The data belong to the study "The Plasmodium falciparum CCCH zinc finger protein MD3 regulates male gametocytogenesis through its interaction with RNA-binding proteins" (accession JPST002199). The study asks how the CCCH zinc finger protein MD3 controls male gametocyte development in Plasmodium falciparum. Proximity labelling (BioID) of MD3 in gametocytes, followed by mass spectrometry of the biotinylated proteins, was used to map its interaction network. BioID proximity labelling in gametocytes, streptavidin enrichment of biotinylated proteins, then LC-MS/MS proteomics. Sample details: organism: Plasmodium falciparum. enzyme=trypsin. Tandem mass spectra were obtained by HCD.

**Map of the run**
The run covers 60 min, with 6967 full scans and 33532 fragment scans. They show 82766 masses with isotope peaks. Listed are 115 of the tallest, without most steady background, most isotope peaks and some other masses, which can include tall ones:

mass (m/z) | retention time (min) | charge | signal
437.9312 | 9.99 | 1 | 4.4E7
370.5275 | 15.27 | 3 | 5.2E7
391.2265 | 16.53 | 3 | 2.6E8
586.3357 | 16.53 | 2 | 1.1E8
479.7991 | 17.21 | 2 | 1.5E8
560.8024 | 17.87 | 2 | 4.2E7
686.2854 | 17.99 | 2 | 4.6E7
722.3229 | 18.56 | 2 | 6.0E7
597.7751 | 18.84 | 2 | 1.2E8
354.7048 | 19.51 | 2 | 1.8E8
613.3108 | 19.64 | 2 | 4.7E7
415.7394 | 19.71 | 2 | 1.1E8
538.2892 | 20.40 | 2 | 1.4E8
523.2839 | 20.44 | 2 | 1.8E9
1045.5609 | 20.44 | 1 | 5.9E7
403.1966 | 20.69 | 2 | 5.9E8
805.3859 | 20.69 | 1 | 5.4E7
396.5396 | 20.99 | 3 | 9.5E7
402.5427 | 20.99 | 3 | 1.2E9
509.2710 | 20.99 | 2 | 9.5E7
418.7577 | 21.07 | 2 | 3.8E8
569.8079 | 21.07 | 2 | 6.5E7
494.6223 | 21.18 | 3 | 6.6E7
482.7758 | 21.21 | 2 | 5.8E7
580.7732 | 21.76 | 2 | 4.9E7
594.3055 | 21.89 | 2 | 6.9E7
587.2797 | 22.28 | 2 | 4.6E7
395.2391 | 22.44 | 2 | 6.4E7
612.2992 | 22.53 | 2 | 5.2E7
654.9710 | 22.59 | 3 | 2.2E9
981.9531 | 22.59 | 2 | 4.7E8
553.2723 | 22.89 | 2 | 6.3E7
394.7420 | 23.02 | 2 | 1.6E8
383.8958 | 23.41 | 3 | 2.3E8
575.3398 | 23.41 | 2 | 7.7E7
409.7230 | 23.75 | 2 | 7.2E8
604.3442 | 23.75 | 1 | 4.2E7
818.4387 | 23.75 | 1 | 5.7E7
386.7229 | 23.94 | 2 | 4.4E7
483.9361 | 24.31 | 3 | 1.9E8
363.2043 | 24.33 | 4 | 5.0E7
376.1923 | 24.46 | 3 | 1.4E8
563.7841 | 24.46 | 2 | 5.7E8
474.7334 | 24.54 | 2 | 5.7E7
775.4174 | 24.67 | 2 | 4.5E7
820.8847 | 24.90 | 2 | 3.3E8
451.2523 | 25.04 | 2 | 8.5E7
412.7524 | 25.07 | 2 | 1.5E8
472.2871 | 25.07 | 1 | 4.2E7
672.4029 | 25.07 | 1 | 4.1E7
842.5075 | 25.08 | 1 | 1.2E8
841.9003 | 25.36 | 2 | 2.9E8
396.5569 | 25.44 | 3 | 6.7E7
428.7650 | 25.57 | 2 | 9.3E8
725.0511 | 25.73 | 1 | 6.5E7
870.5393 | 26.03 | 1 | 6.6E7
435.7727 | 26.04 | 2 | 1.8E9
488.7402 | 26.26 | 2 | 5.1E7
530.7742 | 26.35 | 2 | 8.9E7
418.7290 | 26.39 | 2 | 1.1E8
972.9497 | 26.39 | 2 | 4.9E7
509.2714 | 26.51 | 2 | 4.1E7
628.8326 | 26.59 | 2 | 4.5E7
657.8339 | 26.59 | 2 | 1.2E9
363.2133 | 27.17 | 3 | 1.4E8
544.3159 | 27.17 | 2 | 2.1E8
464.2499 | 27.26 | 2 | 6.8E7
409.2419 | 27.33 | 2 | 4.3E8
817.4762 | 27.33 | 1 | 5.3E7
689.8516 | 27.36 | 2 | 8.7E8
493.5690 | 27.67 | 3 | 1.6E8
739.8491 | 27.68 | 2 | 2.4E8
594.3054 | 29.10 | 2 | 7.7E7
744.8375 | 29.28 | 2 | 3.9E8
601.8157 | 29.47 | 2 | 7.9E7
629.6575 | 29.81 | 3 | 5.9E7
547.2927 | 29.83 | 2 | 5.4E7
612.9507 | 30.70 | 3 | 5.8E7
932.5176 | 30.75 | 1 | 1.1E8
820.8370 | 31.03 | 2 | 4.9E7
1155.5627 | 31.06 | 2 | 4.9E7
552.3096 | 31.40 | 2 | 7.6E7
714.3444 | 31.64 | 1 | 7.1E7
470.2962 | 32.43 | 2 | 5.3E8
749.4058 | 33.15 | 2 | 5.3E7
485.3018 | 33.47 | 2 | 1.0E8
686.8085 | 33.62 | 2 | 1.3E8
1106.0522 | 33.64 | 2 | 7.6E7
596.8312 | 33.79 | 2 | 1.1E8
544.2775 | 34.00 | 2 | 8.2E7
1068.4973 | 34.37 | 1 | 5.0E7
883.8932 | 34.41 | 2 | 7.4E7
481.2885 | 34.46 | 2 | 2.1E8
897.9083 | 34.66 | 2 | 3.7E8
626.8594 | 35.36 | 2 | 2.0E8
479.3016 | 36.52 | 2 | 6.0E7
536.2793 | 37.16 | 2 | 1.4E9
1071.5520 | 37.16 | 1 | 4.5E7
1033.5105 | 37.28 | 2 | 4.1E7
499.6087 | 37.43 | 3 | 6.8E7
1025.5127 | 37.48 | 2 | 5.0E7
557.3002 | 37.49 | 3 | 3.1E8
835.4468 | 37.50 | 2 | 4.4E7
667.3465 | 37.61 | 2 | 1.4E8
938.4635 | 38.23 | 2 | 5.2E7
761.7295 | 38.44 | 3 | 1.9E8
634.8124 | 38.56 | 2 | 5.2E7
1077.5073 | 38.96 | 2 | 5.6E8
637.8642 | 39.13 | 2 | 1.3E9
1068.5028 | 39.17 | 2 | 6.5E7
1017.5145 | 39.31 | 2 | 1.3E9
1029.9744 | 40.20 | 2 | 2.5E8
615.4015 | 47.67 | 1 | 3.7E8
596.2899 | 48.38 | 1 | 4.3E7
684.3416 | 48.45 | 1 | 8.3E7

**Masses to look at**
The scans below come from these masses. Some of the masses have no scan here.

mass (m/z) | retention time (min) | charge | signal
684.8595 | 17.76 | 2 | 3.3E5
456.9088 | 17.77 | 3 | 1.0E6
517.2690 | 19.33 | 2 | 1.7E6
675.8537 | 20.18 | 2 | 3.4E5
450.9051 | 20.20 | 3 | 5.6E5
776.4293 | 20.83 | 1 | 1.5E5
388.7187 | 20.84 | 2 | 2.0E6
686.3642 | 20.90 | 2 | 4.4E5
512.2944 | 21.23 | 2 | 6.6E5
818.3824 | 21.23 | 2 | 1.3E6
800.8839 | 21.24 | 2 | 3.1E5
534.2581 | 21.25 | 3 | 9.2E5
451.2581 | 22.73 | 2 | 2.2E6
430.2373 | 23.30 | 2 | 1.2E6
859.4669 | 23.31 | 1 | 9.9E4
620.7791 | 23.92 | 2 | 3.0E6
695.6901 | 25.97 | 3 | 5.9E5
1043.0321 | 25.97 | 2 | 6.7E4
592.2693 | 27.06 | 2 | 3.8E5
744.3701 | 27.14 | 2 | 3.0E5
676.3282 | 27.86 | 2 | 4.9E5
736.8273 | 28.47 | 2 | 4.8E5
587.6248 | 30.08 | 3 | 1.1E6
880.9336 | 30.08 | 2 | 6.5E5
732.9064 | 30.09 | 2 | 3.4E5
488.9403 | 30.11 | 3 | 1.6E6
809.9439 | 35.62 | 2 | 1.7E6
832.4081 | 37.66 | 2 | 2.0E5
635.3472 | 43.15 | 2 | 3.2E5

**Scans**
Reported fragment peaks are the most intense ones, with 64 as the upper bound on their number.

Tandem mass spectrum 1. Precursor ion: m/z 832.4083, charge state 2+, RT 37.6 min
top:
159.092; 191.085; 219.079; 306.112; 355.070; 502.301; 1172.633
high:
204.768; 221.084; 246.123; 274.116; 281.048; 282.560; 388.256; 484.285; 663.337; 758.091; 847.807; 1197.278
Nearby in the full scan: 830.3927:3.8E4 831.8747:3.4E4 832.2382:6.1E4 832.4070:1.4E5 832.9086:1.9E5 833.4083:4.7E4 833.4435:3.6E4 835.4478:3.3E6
Proposed sequence: SMSWNTDNLINQIK
Assignment confidence: 90%
Next best: -
Peak assignments: 159.092 W immonium | 191.085 a_2 | 219.079 b_2 | 306.112 b_3 | 388.256 y_3 | 484.285 y_4-H2O | 502.301 y_4 | 1172.633 y_10

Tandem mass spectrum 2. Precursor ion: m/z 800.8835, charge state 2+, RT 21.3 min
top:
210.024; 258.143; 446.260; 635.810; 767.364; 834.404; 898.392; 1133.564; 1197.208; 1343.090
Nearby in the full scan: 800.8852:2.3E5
Proposed sequence: TTQHDAIMQEGIEK
Assignment confidence: 90%
Next best: -
Peak assignments: 258.143 y_2-H2O | 446.260 y_4 | 635.810 y_11^2+ | 767.364 b_7 | 834.404 y_7 | 898.392 b_8 | 1133.564 y_10

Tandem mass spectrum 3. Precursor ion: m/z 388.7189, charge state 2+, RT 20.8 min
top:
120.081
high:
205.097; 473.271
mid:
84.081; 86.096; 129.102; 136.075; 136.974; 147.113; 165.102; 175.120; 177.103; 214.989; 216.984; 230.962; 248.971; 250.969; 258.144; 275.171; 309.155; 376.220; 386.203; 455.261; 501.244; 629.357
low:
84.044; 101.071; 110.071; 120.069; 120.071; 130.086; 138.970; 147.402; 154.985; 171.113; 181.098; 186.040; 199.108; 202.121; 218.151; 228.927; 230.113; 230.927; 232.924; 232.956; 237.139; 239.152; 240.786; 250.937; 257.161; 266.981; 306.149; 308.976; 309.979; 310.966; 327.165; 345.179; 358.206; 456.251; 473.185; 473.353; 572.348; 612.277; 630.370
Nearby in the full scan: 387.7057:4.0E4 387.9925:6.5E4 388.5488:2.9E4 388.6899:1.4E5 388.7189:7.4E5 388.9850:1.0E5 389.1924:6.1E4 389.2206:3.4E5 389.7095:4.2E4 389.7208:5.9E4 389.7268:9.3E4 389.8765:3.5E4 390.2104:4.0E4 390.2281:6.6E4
Proposed sequence: FGVPTQK
Assignment confidence: 99%
Next best: -
Peak assignments: 84.044 Q-NH3 immonium | 84.081 K-NH3 immonium | 101.071 Q immonium | 120.081 F immonium | 129.102 y_1-H2O | 130.086 y_1-NH3 | 147.113 y_1 | 171.113 int PT-CO | 177.103 a_2 | 181.098 int PT-H2O | 199.108 int PT | 205.097 b_2 | 230.113 int TQ | 237.139 y_4^2+ | 257.161 y_2-H2O | 258.144 y_2-NH3 | 275.171 y_2 | 309.155 int PTQ-H2O | 327.165 int PTQ | 358.206 y_3-H2O | 376.220 y_3 | 455.261 y_4-H2O | 473.271 y_4 | 629.357 y_6

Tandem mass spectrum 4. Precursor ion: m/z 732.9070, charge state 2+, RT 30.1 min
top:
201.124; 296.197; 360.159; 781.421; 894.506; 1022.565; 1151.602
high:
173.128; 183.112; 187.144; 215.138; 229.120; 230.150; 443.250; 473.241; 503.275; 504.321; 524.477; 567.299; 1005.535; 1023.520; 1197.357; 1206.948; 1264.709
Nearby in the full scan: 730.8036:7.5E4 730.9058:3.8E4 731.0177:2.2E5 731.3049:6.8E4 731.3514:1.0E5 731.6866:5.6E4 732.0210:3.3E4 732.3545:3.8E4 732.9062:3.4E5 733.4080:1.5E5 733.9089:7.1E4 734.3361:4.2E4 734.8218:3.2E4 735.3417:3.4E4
Proposed sequence: VTLEQLYNGATKK
Assignment confidence: 99%
Next best: -
Peak assignments: 173.128 a_2 | 183.112 b_2-H2O | 187.144 int TL-CO | 201.124 b_2 | 215.138 int TL | 230.150 int TK | 296.197 b_3-H2O | 443.250 b_4 | 503.275 y_9-NH3^2+ | 504.321 y_5 | 567.299 y_10-H2O^2+ | 781.421 y_7 | 894.506 y_8 | 1005.535 y_9-NH3 | 1022.565 y_9 | 1151.602 y_10 | 1264.709 y_11

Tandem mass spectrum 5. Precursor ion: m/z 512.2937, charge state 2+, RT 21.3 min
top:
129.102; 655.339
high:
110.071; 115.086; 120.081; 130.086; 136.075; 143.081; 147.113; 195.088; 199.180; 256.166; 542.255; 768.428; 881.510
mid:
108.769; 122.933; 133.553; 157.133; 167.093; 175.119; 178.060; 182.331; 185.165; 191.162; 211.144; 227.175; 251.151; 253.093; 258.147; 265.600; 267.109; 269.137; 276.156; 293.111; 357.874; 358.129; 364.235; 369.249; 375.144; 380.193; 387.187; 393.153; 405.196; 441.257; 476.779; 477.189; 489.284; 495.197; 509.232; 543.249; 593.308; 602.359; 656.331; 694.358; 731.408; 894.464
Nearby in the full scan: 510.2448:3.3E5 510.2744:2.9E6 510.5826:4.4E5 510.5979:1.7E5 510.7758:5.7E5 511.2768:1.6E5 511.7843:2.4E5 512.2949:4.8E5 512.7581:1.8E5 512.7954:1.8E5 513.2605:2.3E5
Proposed sequence: AALILHEEK
Assignment confidence: 99%
Next best: -
Peak assignments: 110.071 H immonium | 115.086 a_2 | 129.102 y_1-H2O | 130.086 y_1-NH3 | 143.081 b_2 | 147.113 y_1 | 199.180 int LI-CO | 227.175 int LI | 251.151 int LH | 256.166 b_3 | 258.147 y_2-H2O | 267.109 int HE | 276.156 y_2 | 364.235 int ILH | 369.249 b_4 | 380.193 int LHE | 387.187 y_3-H2O | 405.196 y_3 | 441.257 y_7^2+ | 476.779 y_8^2+ | 509.232 int LHEE | 542.255 y_4 | 655.339 y_5 | 768.428 y_6 | 881.510 y_7

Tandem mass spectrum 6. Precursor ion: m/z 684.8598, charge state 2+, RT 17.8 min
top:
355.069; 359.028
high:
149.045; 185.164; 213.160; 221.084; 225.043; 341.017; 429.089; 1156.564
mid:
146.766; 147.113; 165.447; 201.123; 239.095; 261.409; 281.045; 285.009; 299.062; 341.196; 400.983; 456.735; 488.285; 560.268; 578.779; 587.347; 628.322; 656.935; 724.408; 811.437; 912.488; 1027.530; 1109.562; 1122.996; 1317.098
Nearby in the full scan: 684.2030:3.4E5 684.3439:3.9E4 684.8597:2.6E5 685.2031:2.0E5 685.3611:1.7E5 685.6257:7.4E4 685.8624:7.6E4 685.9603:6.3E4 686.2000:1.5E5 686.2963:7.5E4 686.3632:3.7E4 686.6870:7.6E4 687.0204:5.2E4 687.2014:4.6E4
Proposed sequence: IVEDTSHVNNIK
Assignment confidence: 99%
Next best: -
Peak assignments: 147.113 y_1 | 185.164 a_2 | 213.160 b_2 | 488.285 y_4 | 578.779 y_10^2+ | 587.347 y_5 | 628.322 y_11^2+ | 724.408 y_6 | 811.437 y_7 | 912.488 y_8 | 1027.530 y_9 | 1156.564 y_10

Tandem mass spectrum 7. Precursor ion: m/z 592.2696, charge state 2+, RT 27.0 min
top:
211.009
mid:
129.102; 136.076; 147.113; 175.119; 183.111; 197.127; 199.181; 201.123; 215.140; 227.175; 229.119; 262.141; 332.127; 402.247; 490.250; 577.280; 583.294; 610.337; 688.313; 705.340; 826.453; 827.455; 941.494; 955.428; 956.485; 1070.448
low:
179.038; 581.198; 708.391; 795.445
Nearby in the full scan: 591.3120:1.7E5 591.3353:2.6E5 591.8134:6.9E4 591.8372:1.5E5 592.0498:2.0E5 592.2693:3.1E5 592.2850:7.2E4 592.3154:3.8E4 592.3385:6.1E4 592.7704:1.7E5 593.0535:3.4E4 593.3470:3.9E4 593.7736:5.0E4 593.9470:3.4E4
Proposed sequence: IDCFQSDIDK
Assignment confidence: 99%
Next best: -
Peak assignments: 129.102 y_1-H2O | 147.113 y_1 | 201.123 a_2 | 229.119 b_2 | 262.141 y_2 | 332.127 b_3 | 490.250 y_4 | 577.280 y_5 | 688.313 y_6-NH3 | 705.340 y_6 | 955.428 y_8 | 1070.448 y_9

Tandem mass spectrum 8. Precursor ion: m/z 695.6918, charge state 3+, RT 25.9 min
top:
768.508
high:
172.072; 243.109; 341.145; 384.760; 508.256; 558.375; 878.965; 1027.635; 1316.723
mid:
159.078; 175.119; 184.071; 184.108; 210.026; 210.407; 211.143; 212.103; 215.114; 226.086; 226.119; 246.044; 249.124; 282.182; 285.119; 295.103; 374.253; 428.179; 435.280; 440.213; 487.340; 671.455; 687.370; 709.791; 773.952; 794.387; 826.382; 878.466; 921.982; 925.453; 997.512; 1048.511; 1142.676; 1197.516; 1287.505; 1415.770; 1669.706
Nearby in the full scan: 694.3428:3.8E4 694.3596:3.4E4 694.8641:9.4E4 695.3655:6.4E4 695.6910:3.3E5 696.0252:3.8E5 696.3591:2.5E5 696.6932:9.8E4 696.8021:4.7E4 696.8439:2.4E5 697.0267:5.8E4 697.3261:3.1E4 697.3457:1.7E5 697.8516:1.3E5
Proposed sequence: NGASPNEVSSDGTTPLAIAKR
Assignment confidence: 99%
Next best: -
Peak assignments: 159.078 int AS | 172.072 b_2 | 175.119 y_1 | 184.108 int PN-CO | 211.143 int PL | 212.103 int PN | 215.114 a_3 | 226.086 b_3-NH3 | 243.109 b_3 | 282.182 int PLA | 341.145 int PNE | 374.253 y_3 | 384.760 y_7^2+ | 428.179 int SPNE | 435.280 y_8^2+ | 440.213 int PNEV | 487.340 y_4 | 558.375 y_5 | 671.455 y_6 | 768.508 y_7 | 878.466 y_17^2+ | 878.965 y_17^2+ 13C | 921.982 y_18^2+ | 1027.635 y_10 | 1316.723 y_13 | 1415.770 y_14

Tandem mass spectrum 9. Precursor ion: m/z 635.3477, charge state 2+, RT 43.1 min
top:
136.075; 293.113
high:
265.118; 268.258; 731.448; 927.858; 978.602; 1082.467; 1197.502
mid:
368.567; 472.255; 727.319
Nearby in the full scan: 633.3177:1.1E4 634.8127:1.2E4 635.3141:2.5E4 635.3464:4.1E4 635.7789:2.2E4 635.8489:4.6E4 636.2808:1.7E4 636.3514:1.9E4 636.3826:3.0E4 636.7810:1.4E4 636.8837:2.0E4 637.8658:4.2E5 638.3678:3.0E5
Proposed sequence: YEFVPNFILK
Assignment confidence: 60%
Next best: -
Peak assignments: 136.075 Y immonium | 265.118 a_2 | 293.113 b_2 | 472.255 int PNFI | 731.448 y_6

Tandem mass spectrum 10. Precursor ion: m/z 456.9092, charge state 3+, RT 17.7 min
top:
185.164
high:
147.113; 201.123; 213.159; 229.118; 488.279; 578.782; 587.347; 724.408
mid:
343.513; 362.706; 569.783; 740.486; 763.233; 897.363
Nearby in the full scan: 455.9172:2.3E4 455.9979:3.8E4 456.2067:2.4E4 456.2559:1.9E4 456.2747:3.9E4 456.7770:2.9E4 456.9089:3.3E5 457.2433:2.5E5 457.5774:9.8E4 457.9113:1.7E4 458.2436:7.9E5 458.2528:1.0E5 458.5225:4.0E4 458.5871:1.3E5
Same neutral mass as scan 6, at another charge and at about the same time. Shared peaks include that scan's b_2, y_1, y_4, y_5, y_6 and y_10^2+.
Proposed sequence: IVEDTSHVNNIK
Assignment confidence: 90%
Next best: -
Peak assignments: 147.113 y_1 | 185.164 a_2 | 201.123 int VE-CO | 213.159 b_2 | 229.118 int VE | 362.706 y_6^2+ | 488.279 y_4 | 569.783 y_10-H2O^2+ | 578.782 y_10^2+ | 587.347 y_5 | 724.408 y_6

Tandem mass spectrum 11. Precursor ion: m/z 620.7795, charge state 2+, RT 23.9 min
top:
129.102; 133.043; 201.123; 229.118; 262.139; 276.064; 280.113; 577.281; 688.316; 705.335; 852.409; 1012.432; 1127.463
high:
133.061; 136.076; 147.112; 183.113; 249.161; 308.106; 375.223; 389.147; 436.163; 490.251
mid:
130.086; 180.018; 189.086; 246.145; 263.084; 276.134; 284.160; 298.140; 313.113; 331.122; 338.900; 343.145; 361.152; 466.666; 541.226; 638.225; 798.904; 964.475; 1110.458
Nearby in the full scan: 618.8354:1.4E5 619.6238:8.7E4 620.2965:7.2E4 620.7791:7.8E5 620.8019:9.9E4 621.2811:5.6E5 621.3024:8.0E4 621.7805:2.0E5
Relative to scan 7, this peptide measures about 57.02 Da heavier. Recurring here: scan 7's b_2, y_1, y_2, y_4, y_5 and y_6. Moved by the same mass: that scan's b_3 to 389.147, y_8 to 1012.432, y_9 to 1127.463.
Proposed sequence: IDC[+57.0215]FQSDIDK
Assignment confidence: 99%
Next best: -
Peak assignments: 129.102 y_1-H2O | 130.086 y_1-NH3 | 133.043 C(cam) immonium | 147.112 y_1 | 201.123 a_2 | 229.118 b_2 | 262.139 y_2 | 276.064 int DC[+57.0215] | 276.134 int FQ | 308.106 int C[+57.0215]F | 313.113 int QSD-H2O | 331.122 int QSD | 361.152 a_3 | 375.223 y_3 | 389.147 b_3 | 436.163 int C[+57.0215]FQ | 490.251 y_4 | 577.281 y_5 | 688.316 y_6-NH3 | 705.335 y_6 | 852.409 y_7 | 1012.432 y_8 | 1127.463 y_9

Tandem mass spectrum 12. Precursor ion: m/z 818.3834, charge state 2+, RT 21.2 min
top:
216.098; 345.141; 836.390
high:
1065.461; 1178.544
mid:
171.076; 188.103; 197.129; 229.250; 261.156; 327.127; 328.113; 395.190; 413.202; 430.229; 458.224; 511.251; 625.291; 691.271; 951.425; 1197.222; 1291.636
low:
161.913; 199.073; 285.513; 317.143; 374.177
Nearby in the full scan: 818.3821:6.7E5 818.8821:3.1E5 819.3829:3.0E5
Proposed sequence: TNEIINDPNNSYNK
Assignment confidence: 99%
Next best: -
Peak assignments: 188.103 a_2 | 199.073 b_2-NH3 | 216.098 b_2 | 261.156 y_2 | 317.143 a_3 | 327.127 b_3-H2O | 328.113 b_3-NH3 | 345.141 b_3 | 430.229 a_4 | 458.224 b_4 | 511.251 y_4 | 625.291 y_5 | 836.390 y_7 | 951.425 y_8 | 1065.461 y_9 | 1178.544 y_10 | 1291.636 y_11

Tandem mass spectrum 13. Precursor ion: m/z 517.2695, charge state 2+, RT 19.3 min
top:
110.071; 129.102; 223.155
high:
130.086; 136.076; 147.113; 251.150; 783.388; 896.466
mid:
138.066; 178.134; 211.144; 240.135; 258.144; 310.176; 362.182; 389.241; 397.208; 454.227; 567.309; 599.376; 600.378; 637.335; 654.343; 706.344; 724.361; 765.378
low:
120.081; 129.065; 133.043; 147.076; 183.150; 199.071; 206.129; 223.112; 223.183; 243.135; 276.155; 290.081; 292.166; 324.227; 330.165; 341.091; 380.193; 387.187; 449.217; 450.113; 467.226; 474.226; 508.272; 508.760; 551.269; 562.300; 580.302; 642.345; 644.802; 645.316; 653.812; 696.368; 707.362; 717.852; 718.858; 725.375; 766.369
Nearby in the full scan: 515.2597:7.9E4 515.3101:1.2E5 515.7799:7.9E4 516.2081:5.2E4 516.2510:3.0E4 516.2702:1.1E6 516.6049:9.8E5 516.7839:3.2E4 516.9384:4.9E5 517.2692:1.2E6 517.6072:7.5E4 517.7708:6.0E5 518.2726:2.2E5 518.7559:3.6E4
Proposed sequence: HIESLGSYK
Assignment confidence: 99%
Next best: -
Peak assignments: 110.071 H immonium | 129.102 y_1-H2O | 130.086 y_1-NH3 | 136.076 Y immonium | 147.113 y_1 | 223.155 a_2 | 240.135 int SLG-H2O | 243.135 int IE | 251.150 b_2 | 258.144 int SLG | 292.166 y_2-H2O | 310.176 y_2 | 330.165 int IES | 362.182 b_3-H2O | 380.193 b_3 | 387.187 int ESLG | 397.208 y_3 | 449.217 b_4-H2O | 454.227 y_4 | 467.226 b_4 | 508.760 parent-NH3^2+ | 562.300 b_5-H2O | 567.309 y_5 | 580.302 b_5 | 637.335 b_6 | 654.343 y_6 | 696.368 a_7 | 706.344 b_7-H2O | 724.361 b_7 | 765.378 y_7-H2O | 766.369 y_7-NH3 | 783.388 y_7 | 896.466 y_8

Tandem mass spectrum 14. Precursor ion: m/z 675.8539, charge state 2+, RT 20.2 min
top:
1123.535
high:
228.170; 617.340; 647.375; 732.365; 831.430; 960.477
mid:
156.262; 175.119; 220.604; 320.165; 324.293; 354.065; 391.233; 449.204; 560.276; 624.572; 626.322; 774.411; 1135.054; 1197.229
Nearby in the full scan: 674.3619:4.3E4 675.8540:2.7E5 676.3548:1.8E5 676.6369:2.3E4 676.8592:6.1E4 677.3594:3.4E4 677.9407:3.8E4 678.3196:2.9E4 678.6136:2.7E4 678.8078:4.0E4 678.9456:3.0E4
Proposed sequence: VKYEVDQNSIR
Assignment confidence: 99%
Next best: -
Peak assignments: 175.119 y_1 | 228.170 b_2 | 391.233 b_3 | 617.340 y_5 | 626.322 y_10^2+ | 732.365 y_6 | 831.430 y_7 | 960.477 y_8 | 1123.535 y_9

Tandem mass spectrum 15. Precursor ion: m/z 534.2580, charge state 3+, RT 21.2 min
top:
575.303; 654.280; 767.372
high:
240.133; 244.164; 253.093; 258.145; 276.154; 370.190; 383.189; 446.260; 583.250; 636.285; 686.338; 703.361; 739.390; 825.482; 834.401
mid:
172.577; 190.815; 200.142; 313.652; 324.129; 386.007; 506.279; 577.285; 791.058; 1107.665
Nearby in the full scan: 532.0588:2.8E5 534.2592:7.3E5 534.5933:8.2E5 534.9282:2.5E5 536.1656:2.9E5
The same neutral mass as scan 2, in a different charge state and at about the same time. The peaks in common include scan 2's b_7, y_4 and y_7.
Proposed sequence: TTQHDAIMQEGIEK
Assignment confidence: 99%
Next best: -
Peak assignments: 253.093 int HD | 258.145 y_2-H2O | 276.154 y_2 | 324.129 int HDA | 446.260 y_4 | 575.303 y_5 | 583.250 b_5 | 654.280 b_6 | 686.338 y_6-NH3 | 703.361 y_6 | 767.372 b_7 | 834.401 y_7

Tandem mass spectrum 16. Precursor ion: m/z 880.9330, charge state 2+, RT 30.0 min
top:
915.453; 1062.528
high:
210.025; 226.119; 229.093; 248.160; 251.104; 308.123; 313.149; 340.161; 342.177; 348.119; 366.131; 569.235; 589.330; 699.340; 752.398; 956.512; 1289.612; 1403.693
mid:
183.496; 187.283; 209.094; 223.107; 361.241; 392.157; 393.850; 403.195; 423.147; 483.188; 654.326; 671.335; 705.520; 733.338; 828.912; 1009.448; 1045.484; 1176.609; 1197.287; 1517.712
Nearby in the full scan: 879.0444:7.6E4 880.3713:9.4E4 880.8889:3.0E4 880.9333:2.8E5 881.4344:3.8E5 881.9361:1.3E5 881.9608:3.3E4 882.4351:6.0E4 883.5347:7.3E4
Proposed sequence: DKNNNIFYYNNLTK
Assignment confidence: 99%
Next best: -
Peak assignments: 226.119 b_2-H2O | 229.093 int NN | 248.160 y_2 | 340.161 b_3-H2O | 342.177 int NNI | 361.241 y_3 | 392.157 int YNN | 569.235 b_5-NH3 | 589.330 y_5 | 699.340 b_6 | 752.398 y_6 | 915.453 y_7 | 1045.484 y_8-NH3 | 1062.528 y_8 | 1403.693 y_11 | 1517.712 y_12

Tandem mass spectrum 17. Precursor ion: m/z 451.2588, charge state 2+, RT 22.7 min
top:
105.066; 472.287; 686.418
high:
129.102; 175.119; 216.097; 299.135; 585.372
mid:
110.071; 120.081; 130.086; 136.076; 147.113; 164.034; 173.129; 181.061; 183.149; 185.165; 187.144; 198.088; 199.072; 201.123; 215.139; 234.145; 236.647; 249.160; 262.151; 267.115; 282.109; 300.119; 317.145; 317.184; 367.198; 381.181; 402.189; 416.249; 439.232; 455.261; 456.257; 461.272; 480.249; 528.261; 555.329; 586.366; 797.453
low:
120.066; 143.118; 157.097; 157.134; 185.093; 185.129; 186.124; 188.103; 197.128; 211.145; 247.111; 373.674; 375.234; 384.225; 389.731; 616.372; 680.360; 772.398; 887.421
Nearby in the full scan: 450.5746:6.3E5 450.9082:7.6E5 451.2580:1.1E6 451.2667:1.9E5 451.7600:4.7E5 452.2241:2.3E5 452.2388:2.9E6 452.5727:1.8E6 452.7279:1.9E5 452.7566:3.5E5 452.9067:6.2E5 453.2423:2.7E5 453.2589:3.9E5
Proposed sequence: SQTLPLSR
Assignment confidence: 99%
Next best: -
Peak assignments: 173.129 int LS-CO | 175.119 y_1 | 183.149 int LP-CO | 187.144 int TL-CO | 188.103 a_2 | 197.128 int TL-H2O | 198.088 b_2-H2O | 199.072 b_2-NH3 | 201.123 int LS | 211.145 int LP | 215.139 int TL | 216.097 b_2 | 236.647 y_4^2+ | 262.151 y_2 | 299.135 b_3-H2O | 300.119 b_3-NH3 | 317.145 b_3 | 375.234 y_3 | 455.261 y_4-NH3 | 472.287 y_4 | 585.372 y_5 | 686.418 y_6 | 797.453 y_7-NH3

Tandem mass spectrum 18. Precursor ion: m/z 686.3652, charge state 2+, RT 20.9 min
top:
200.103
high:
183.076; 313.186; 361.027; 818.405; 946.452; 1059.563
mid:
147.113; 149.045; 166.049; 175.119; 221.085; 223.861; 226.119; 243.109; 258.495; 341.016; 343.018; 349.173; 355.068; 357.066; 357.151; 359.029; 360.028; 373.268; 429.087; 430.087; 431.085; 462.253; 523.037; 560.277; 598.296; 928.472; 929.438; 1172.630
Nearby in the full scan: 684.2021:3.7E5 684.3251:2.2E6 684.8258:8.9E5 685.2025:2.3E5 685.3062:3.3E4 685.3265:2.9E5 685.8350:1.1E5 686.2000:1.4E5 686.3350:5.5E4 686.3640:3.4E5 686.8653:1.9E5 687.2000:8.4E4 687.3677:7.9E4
Proposed sequence: AQIIQNNQISDK
Assignment confidence: 99%
Next best: -
Peak assignments: 147.113 y_1 | 183.076 b_2-NH3 | 200.103 b_2 | 243.109 int QN | 313.186 b_3 | 349.173 y_3 | 357.151 int QNN | 462.253 y_4 | 818.405 y_7 | 929.438 y_8-NH3 | 946.452 y_8 | 1172.630 y_10

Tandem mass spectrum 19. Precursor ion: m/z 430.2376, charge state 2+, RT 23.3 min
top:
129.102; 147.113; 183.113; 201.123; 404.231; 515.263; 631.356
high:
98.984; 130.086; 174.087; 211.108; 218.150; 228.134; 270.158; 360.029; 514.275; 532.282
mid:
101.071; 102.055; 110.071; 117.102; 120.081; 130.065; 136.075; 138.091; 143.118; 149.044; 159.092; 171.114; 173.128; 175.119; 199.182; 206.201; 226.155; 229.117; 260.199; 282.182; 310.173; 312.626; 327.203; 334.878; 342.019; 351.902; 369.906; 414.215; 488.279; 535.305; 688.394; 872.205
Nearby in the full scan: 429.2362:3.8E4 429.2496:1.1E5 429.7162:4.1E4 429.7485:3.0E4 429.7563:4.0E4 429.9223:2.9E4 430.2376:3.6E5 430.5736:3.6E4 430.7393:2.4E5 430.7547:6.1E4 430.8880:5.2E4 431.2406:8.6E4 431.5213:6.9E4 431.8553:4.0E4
Proposed sequence: EVVQWAK
Assignment confidence: 98%
Next best: -
Peak assignments: 101.071 Q immonium | 102.055 a_1 | 129.102 y_1-H2O | 130.086 y_1-NH3 | 147.113 y_1 | 159.092 W immonium | 201.123 a_2 | 211.108 b_2-H2O | 218.150 y_2 | 228.134 int VQ | 229.117 b_2 | 310.173 b_3-H2O | 327.203 int VVQ | 404.231 y_3 | 414.215 int VQW | 514.275 y_4-H2O | 515.263 y_4-NH3 | 532.282 y_4 | 631.356 y_5

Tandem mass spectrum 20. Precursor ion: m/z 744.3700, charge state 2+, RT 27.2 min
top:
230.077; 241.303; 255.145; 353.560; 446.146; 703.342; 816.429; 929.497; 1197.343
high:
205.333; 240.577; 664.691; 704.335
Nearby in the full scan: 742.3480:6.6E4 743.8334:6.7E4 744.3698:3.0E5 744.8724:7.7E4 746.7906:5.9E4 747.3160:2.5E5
Proposed sequence: NDTDILINNDVNK
Assignment confidence: 90%
Next best: -
Peak assignments: 230.077 b_2 | 446.146 b_4 | 703.342 y_6 | 816.429 y_7 | 929.497 y_8

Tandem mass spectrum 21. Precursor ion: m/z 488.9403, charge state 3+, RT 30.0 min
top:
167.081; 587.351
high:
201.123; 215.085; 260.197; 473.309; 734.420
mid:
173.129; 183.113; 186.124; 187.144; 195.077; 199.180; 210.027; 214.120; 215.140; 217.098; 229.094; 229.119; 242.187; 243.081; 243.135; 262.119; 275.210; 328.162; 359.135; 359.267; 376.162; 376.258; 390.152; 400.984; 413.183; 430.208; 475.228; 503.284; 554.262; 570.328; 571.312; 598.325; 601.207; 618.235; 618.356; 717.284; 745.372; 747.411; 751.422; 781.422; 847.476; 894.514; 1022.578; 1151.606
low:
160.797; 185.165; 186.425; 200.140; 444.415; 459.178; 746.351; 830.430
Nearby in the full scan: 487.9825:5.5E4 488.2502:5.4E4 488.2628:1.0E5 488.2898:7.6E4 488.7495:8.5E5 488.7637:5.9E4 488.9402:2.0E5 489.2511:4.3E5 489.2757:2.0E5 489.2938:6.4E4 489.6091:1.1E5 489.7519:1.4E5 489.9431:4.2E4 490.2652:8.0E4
The same neutral mass as scan 4, in a different charge state and at about the same time. Recurring here: that scan's b_2, y_7, y_8, y_9 and y_10.
Proposed sequence: VTLEQLYNGATKK
Assignment confidence: 99%
Next best: -
Peak assignments: 173.129 a_2 | 183.113 b_2-H2O | 201.123 b_2 | 275.210 y_2 | 376.258 y_3 | 503.284 y_9-NH3^2+ | 571.312 b_5 | 618.356 y_6 | 781.422 y_7 | 830.430 b_7-NH3 | 847.476 b_7 | 894.514 y_8 | 1022.578 y_9 | 1151.606 y_10

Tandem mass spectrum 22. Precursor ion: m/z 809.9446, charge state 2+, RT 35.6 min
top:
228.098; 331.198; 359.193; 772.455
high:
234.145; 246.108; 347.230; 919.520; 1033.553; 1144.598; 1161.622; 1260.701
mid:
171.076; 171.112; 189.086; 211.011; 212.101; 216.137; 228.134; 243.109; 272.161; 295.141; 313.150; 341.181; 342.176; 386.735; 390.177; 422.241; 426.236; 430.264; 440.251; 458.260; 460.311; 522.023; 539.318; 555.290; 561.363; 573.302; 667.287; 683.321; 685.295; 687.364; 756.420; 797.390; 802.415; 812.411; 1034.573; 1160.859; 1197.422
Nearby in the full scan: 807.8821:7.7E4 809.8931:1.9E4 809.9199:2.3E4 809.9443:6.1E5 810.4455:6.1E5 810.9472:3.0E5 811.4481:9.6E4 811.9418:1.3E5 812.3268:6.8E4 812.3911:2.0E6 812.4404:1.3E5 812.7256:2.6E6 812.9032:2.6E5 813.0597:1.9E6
Proposed sequence: STGLVQNFPNTIISK
Assignment confidence: 99%
Next best: -
Peak assignments: 171.076 b_2-H2O | 171.112 int GL | 189.086 b_2 | 212.101 int PN | 216.137 y_2-H2O | 228.098 b_3-H2O | 228.134 int VQ | 234.145 y_2 | 243.109 int QN | 246.108 b_3 | 272.161 int TGL | 295.141 int PNT-H2O | 313.150 int PNT | 331.198 a_4 | 341.181 b_4-H2O | 342.176 int VQN | 347.230 y_3 | 359.193 b_4 | 386.735 y_7^2+ | 390.177 int QNF | 426.236 int PNTI | 430.264 a_5 | 440.251 b_5-H2O | 458.260 b_5 | 460.311 y_4 | 539.318 int PNTII | 561.363 y_5 | 772.455 y_7 | 919.520 y_8 | 1033.553 y_9 | 1144.598 y_10-NH3 | 1161.622 y_10 | 1260.701 y_11

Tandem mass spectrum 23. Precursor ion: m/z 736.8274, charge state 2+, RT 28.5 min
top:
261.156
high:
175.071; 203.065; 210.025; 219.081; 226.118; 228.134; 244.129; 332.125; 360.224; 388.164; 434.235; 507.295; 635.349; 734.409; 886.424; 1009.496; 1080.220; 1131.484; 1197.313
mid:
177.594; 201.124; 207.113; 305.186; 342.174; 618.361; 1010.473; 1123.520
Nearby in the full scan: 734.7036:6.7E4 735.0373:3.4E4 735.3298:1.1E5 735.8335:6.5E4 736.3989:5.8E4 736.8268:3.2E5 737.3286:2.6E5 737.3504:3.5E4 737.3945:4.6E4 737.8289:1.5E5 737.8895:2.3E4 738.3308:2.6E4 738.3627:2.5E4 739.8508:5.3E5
Proposed sequence: DSFNDC[+57.0215]VQFVNK
Assignment confidence: 99%
Next best: -
Peak assignments: 175.071 a_2 | 203.065 b_2 | 228.134 int VQ | 244.129 y_2-NH3 | 261.156 y_2 | 332.125 b_3-H2O | 360.224 y_3 | 388.164 int C[+57.0215]VQ | 507.295 y_4 | 635.349 y_5 | 734.409 y_6 | 1009.496 y_8 | 1123.520 y_9

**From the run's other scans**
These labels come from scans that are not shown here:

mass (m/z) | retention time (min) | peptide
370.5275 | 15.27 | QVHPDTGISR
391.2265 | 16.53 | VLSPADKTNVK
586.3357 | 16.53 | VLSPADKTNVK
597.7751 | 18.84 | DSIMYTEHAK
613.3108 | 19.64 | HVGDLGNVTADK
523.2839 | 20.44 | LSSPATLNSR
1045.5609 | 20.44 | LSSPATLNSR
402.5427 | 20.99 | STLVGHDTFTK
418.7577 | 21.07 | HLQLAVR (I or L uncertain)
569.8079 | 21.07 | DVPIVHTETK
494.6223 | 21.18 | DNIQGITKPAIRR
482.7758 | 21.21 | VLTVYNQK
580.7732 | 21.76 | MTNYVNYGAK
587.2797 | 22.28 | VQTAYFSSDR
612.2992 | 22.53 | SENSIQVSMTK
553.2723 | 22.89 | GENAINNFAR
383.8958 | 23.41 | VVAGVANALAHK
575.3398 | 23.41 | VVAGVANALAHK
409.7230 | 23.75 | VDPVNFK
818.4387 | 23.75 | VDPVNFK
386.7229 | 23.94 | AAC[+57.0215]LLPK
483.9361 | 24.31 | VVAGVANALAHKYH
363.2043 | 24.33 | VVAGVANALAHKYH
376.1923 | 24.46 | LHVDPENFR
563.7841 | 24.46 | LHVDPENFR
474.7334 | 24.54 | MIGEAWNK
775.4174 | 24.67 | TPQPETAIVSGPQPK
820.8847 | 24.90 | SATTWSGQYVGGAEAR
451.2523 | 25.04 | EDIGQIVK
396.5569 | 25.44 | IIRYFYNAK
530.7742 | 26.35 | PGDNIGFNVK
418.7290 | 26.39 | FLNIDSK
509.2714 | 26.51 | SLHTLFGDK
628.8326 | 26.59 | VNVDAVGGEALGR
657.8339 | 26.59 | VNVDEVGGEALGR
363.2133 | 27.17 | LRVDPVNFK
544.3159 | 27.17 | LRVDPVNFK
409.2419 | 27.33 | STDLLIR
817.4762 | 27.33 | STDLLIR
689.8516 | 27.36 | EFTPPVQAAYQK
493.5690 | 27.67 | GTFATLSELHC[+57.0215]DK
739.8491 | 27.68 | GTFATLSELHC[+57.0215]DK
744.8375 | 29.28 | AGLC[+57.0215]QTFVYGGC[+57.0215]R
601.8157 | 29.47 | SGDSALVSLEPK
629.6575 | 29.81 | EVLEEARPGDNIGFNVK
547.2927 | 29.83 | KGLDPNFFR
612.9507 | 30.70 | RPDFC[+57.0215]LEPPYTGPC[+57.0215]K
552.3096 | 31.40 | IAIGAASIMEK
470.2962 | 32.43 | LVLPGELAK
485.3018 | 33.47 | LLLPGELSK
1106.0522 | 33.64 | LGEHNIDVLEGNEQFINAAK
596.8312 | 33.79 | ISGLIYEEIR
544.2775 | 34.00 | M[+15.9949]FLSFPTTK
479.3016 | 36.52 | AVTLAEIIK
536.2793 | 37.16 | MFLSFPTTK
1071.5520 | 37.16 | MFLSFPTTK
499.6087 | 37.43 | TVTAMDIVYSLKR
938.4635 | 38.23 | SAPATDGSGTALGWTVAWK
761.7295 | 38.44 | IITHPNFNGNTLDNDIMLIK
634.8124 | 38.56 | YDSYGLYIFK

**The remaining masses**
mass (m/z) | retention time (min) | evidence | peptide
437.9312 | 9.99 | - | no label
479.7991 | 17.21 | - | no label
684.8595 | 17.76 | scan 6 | IVEDTSHVNNIK
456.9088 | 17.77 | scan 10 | IVEDTSHVNNIK
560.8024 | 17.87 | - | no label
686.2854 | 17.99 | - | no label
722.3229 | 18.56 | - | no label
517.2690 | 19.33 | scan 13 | HIESLGSYK
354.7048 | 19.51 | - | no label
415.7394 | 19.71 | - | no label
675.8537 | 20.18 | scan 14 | VKYEVDQNSIR
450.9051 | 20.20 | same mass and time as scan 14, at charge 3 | VKYEVDQNSIR
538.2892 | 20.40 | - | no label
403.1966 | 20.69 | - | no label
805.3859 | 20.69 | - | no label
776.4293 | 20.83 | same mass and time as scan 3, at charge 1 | FGVPTQK
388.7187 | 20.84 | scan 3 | FGVPTQK
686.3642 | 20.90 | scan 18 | AQIIQNNQISDK
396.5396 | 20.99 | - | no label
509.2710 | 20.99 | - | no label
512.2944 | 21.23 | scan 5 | AALILHEEK
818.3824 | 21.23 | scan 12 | TNEIINDPNNSYNK
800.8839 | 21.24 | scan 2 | TTQHDAIMQEGIEK
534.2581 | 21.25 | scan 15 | TTQHDAIMQEGIEK
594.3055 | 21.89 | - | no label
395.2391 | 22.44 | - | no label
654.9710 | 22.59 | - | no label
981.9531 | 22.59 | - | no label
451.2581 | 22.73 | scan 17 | SQTLPLSR
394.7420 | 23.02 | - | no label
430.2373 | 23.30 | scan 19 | EVVQWAK
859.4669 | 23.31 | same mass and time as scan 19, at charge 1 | EVVQWAK
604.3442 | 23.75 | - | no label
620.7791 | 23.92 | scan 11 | IDC[+57.0215]FQSDIDK
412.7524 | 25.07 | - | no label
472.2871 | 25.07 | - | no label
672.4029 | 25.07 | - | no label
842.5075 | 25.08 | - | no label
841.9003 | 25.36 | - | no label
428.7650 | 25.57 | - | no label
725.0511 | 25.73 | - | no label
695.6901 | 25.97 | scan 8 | NGASPNEVSSDGTTPLAIAKR
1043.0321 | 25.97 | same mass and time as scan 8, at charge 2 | NGASPNEVSSDGTTPLAIAKR
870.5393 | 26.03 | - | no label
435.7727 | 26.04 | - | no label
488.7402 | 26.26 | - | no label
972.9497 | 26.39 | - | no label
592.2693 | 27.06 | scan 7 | IDCFQSDIDK
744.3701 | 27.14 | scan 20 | NDTDILINNDVNK
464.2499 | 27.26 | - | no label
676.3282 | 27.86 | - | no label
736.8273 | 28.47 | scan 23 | DSFNDC[+57.0215]VQFVNK
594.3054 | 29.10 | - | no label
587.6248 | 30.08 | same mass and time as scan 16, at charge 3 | DKNNNIFYYNNLTK
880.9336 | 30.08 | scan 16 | DKNNNIFYYNNLTK
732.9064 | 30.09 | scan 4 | VTLEQLYNGATKK
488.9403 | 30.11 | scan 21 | VTLEQLYNGATKK
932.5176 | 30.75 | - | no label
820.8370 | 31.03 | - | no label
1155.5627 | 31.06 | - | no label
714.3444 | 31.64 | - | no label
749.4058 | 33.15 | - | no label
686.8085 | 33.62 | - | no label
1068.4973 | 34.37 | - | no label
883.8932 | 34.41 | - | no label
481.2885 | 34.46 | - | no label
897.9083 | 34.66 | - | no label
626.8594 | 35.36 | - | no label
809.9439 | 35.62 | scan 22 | STGLVQNFPNTIISK
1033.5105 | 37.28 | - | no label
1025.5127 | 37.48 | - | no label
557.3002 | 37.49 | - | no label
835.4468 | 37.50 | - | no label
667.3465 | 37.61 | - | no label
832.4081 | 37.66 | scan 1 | SMSWNTDNLINQIK
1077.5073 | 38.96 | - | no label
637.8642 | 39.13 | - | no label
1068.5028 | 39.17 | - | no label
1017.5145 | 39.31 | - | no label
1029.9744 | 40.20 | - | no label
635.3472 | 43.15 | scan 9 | YEFVPNFILK (uncertain)
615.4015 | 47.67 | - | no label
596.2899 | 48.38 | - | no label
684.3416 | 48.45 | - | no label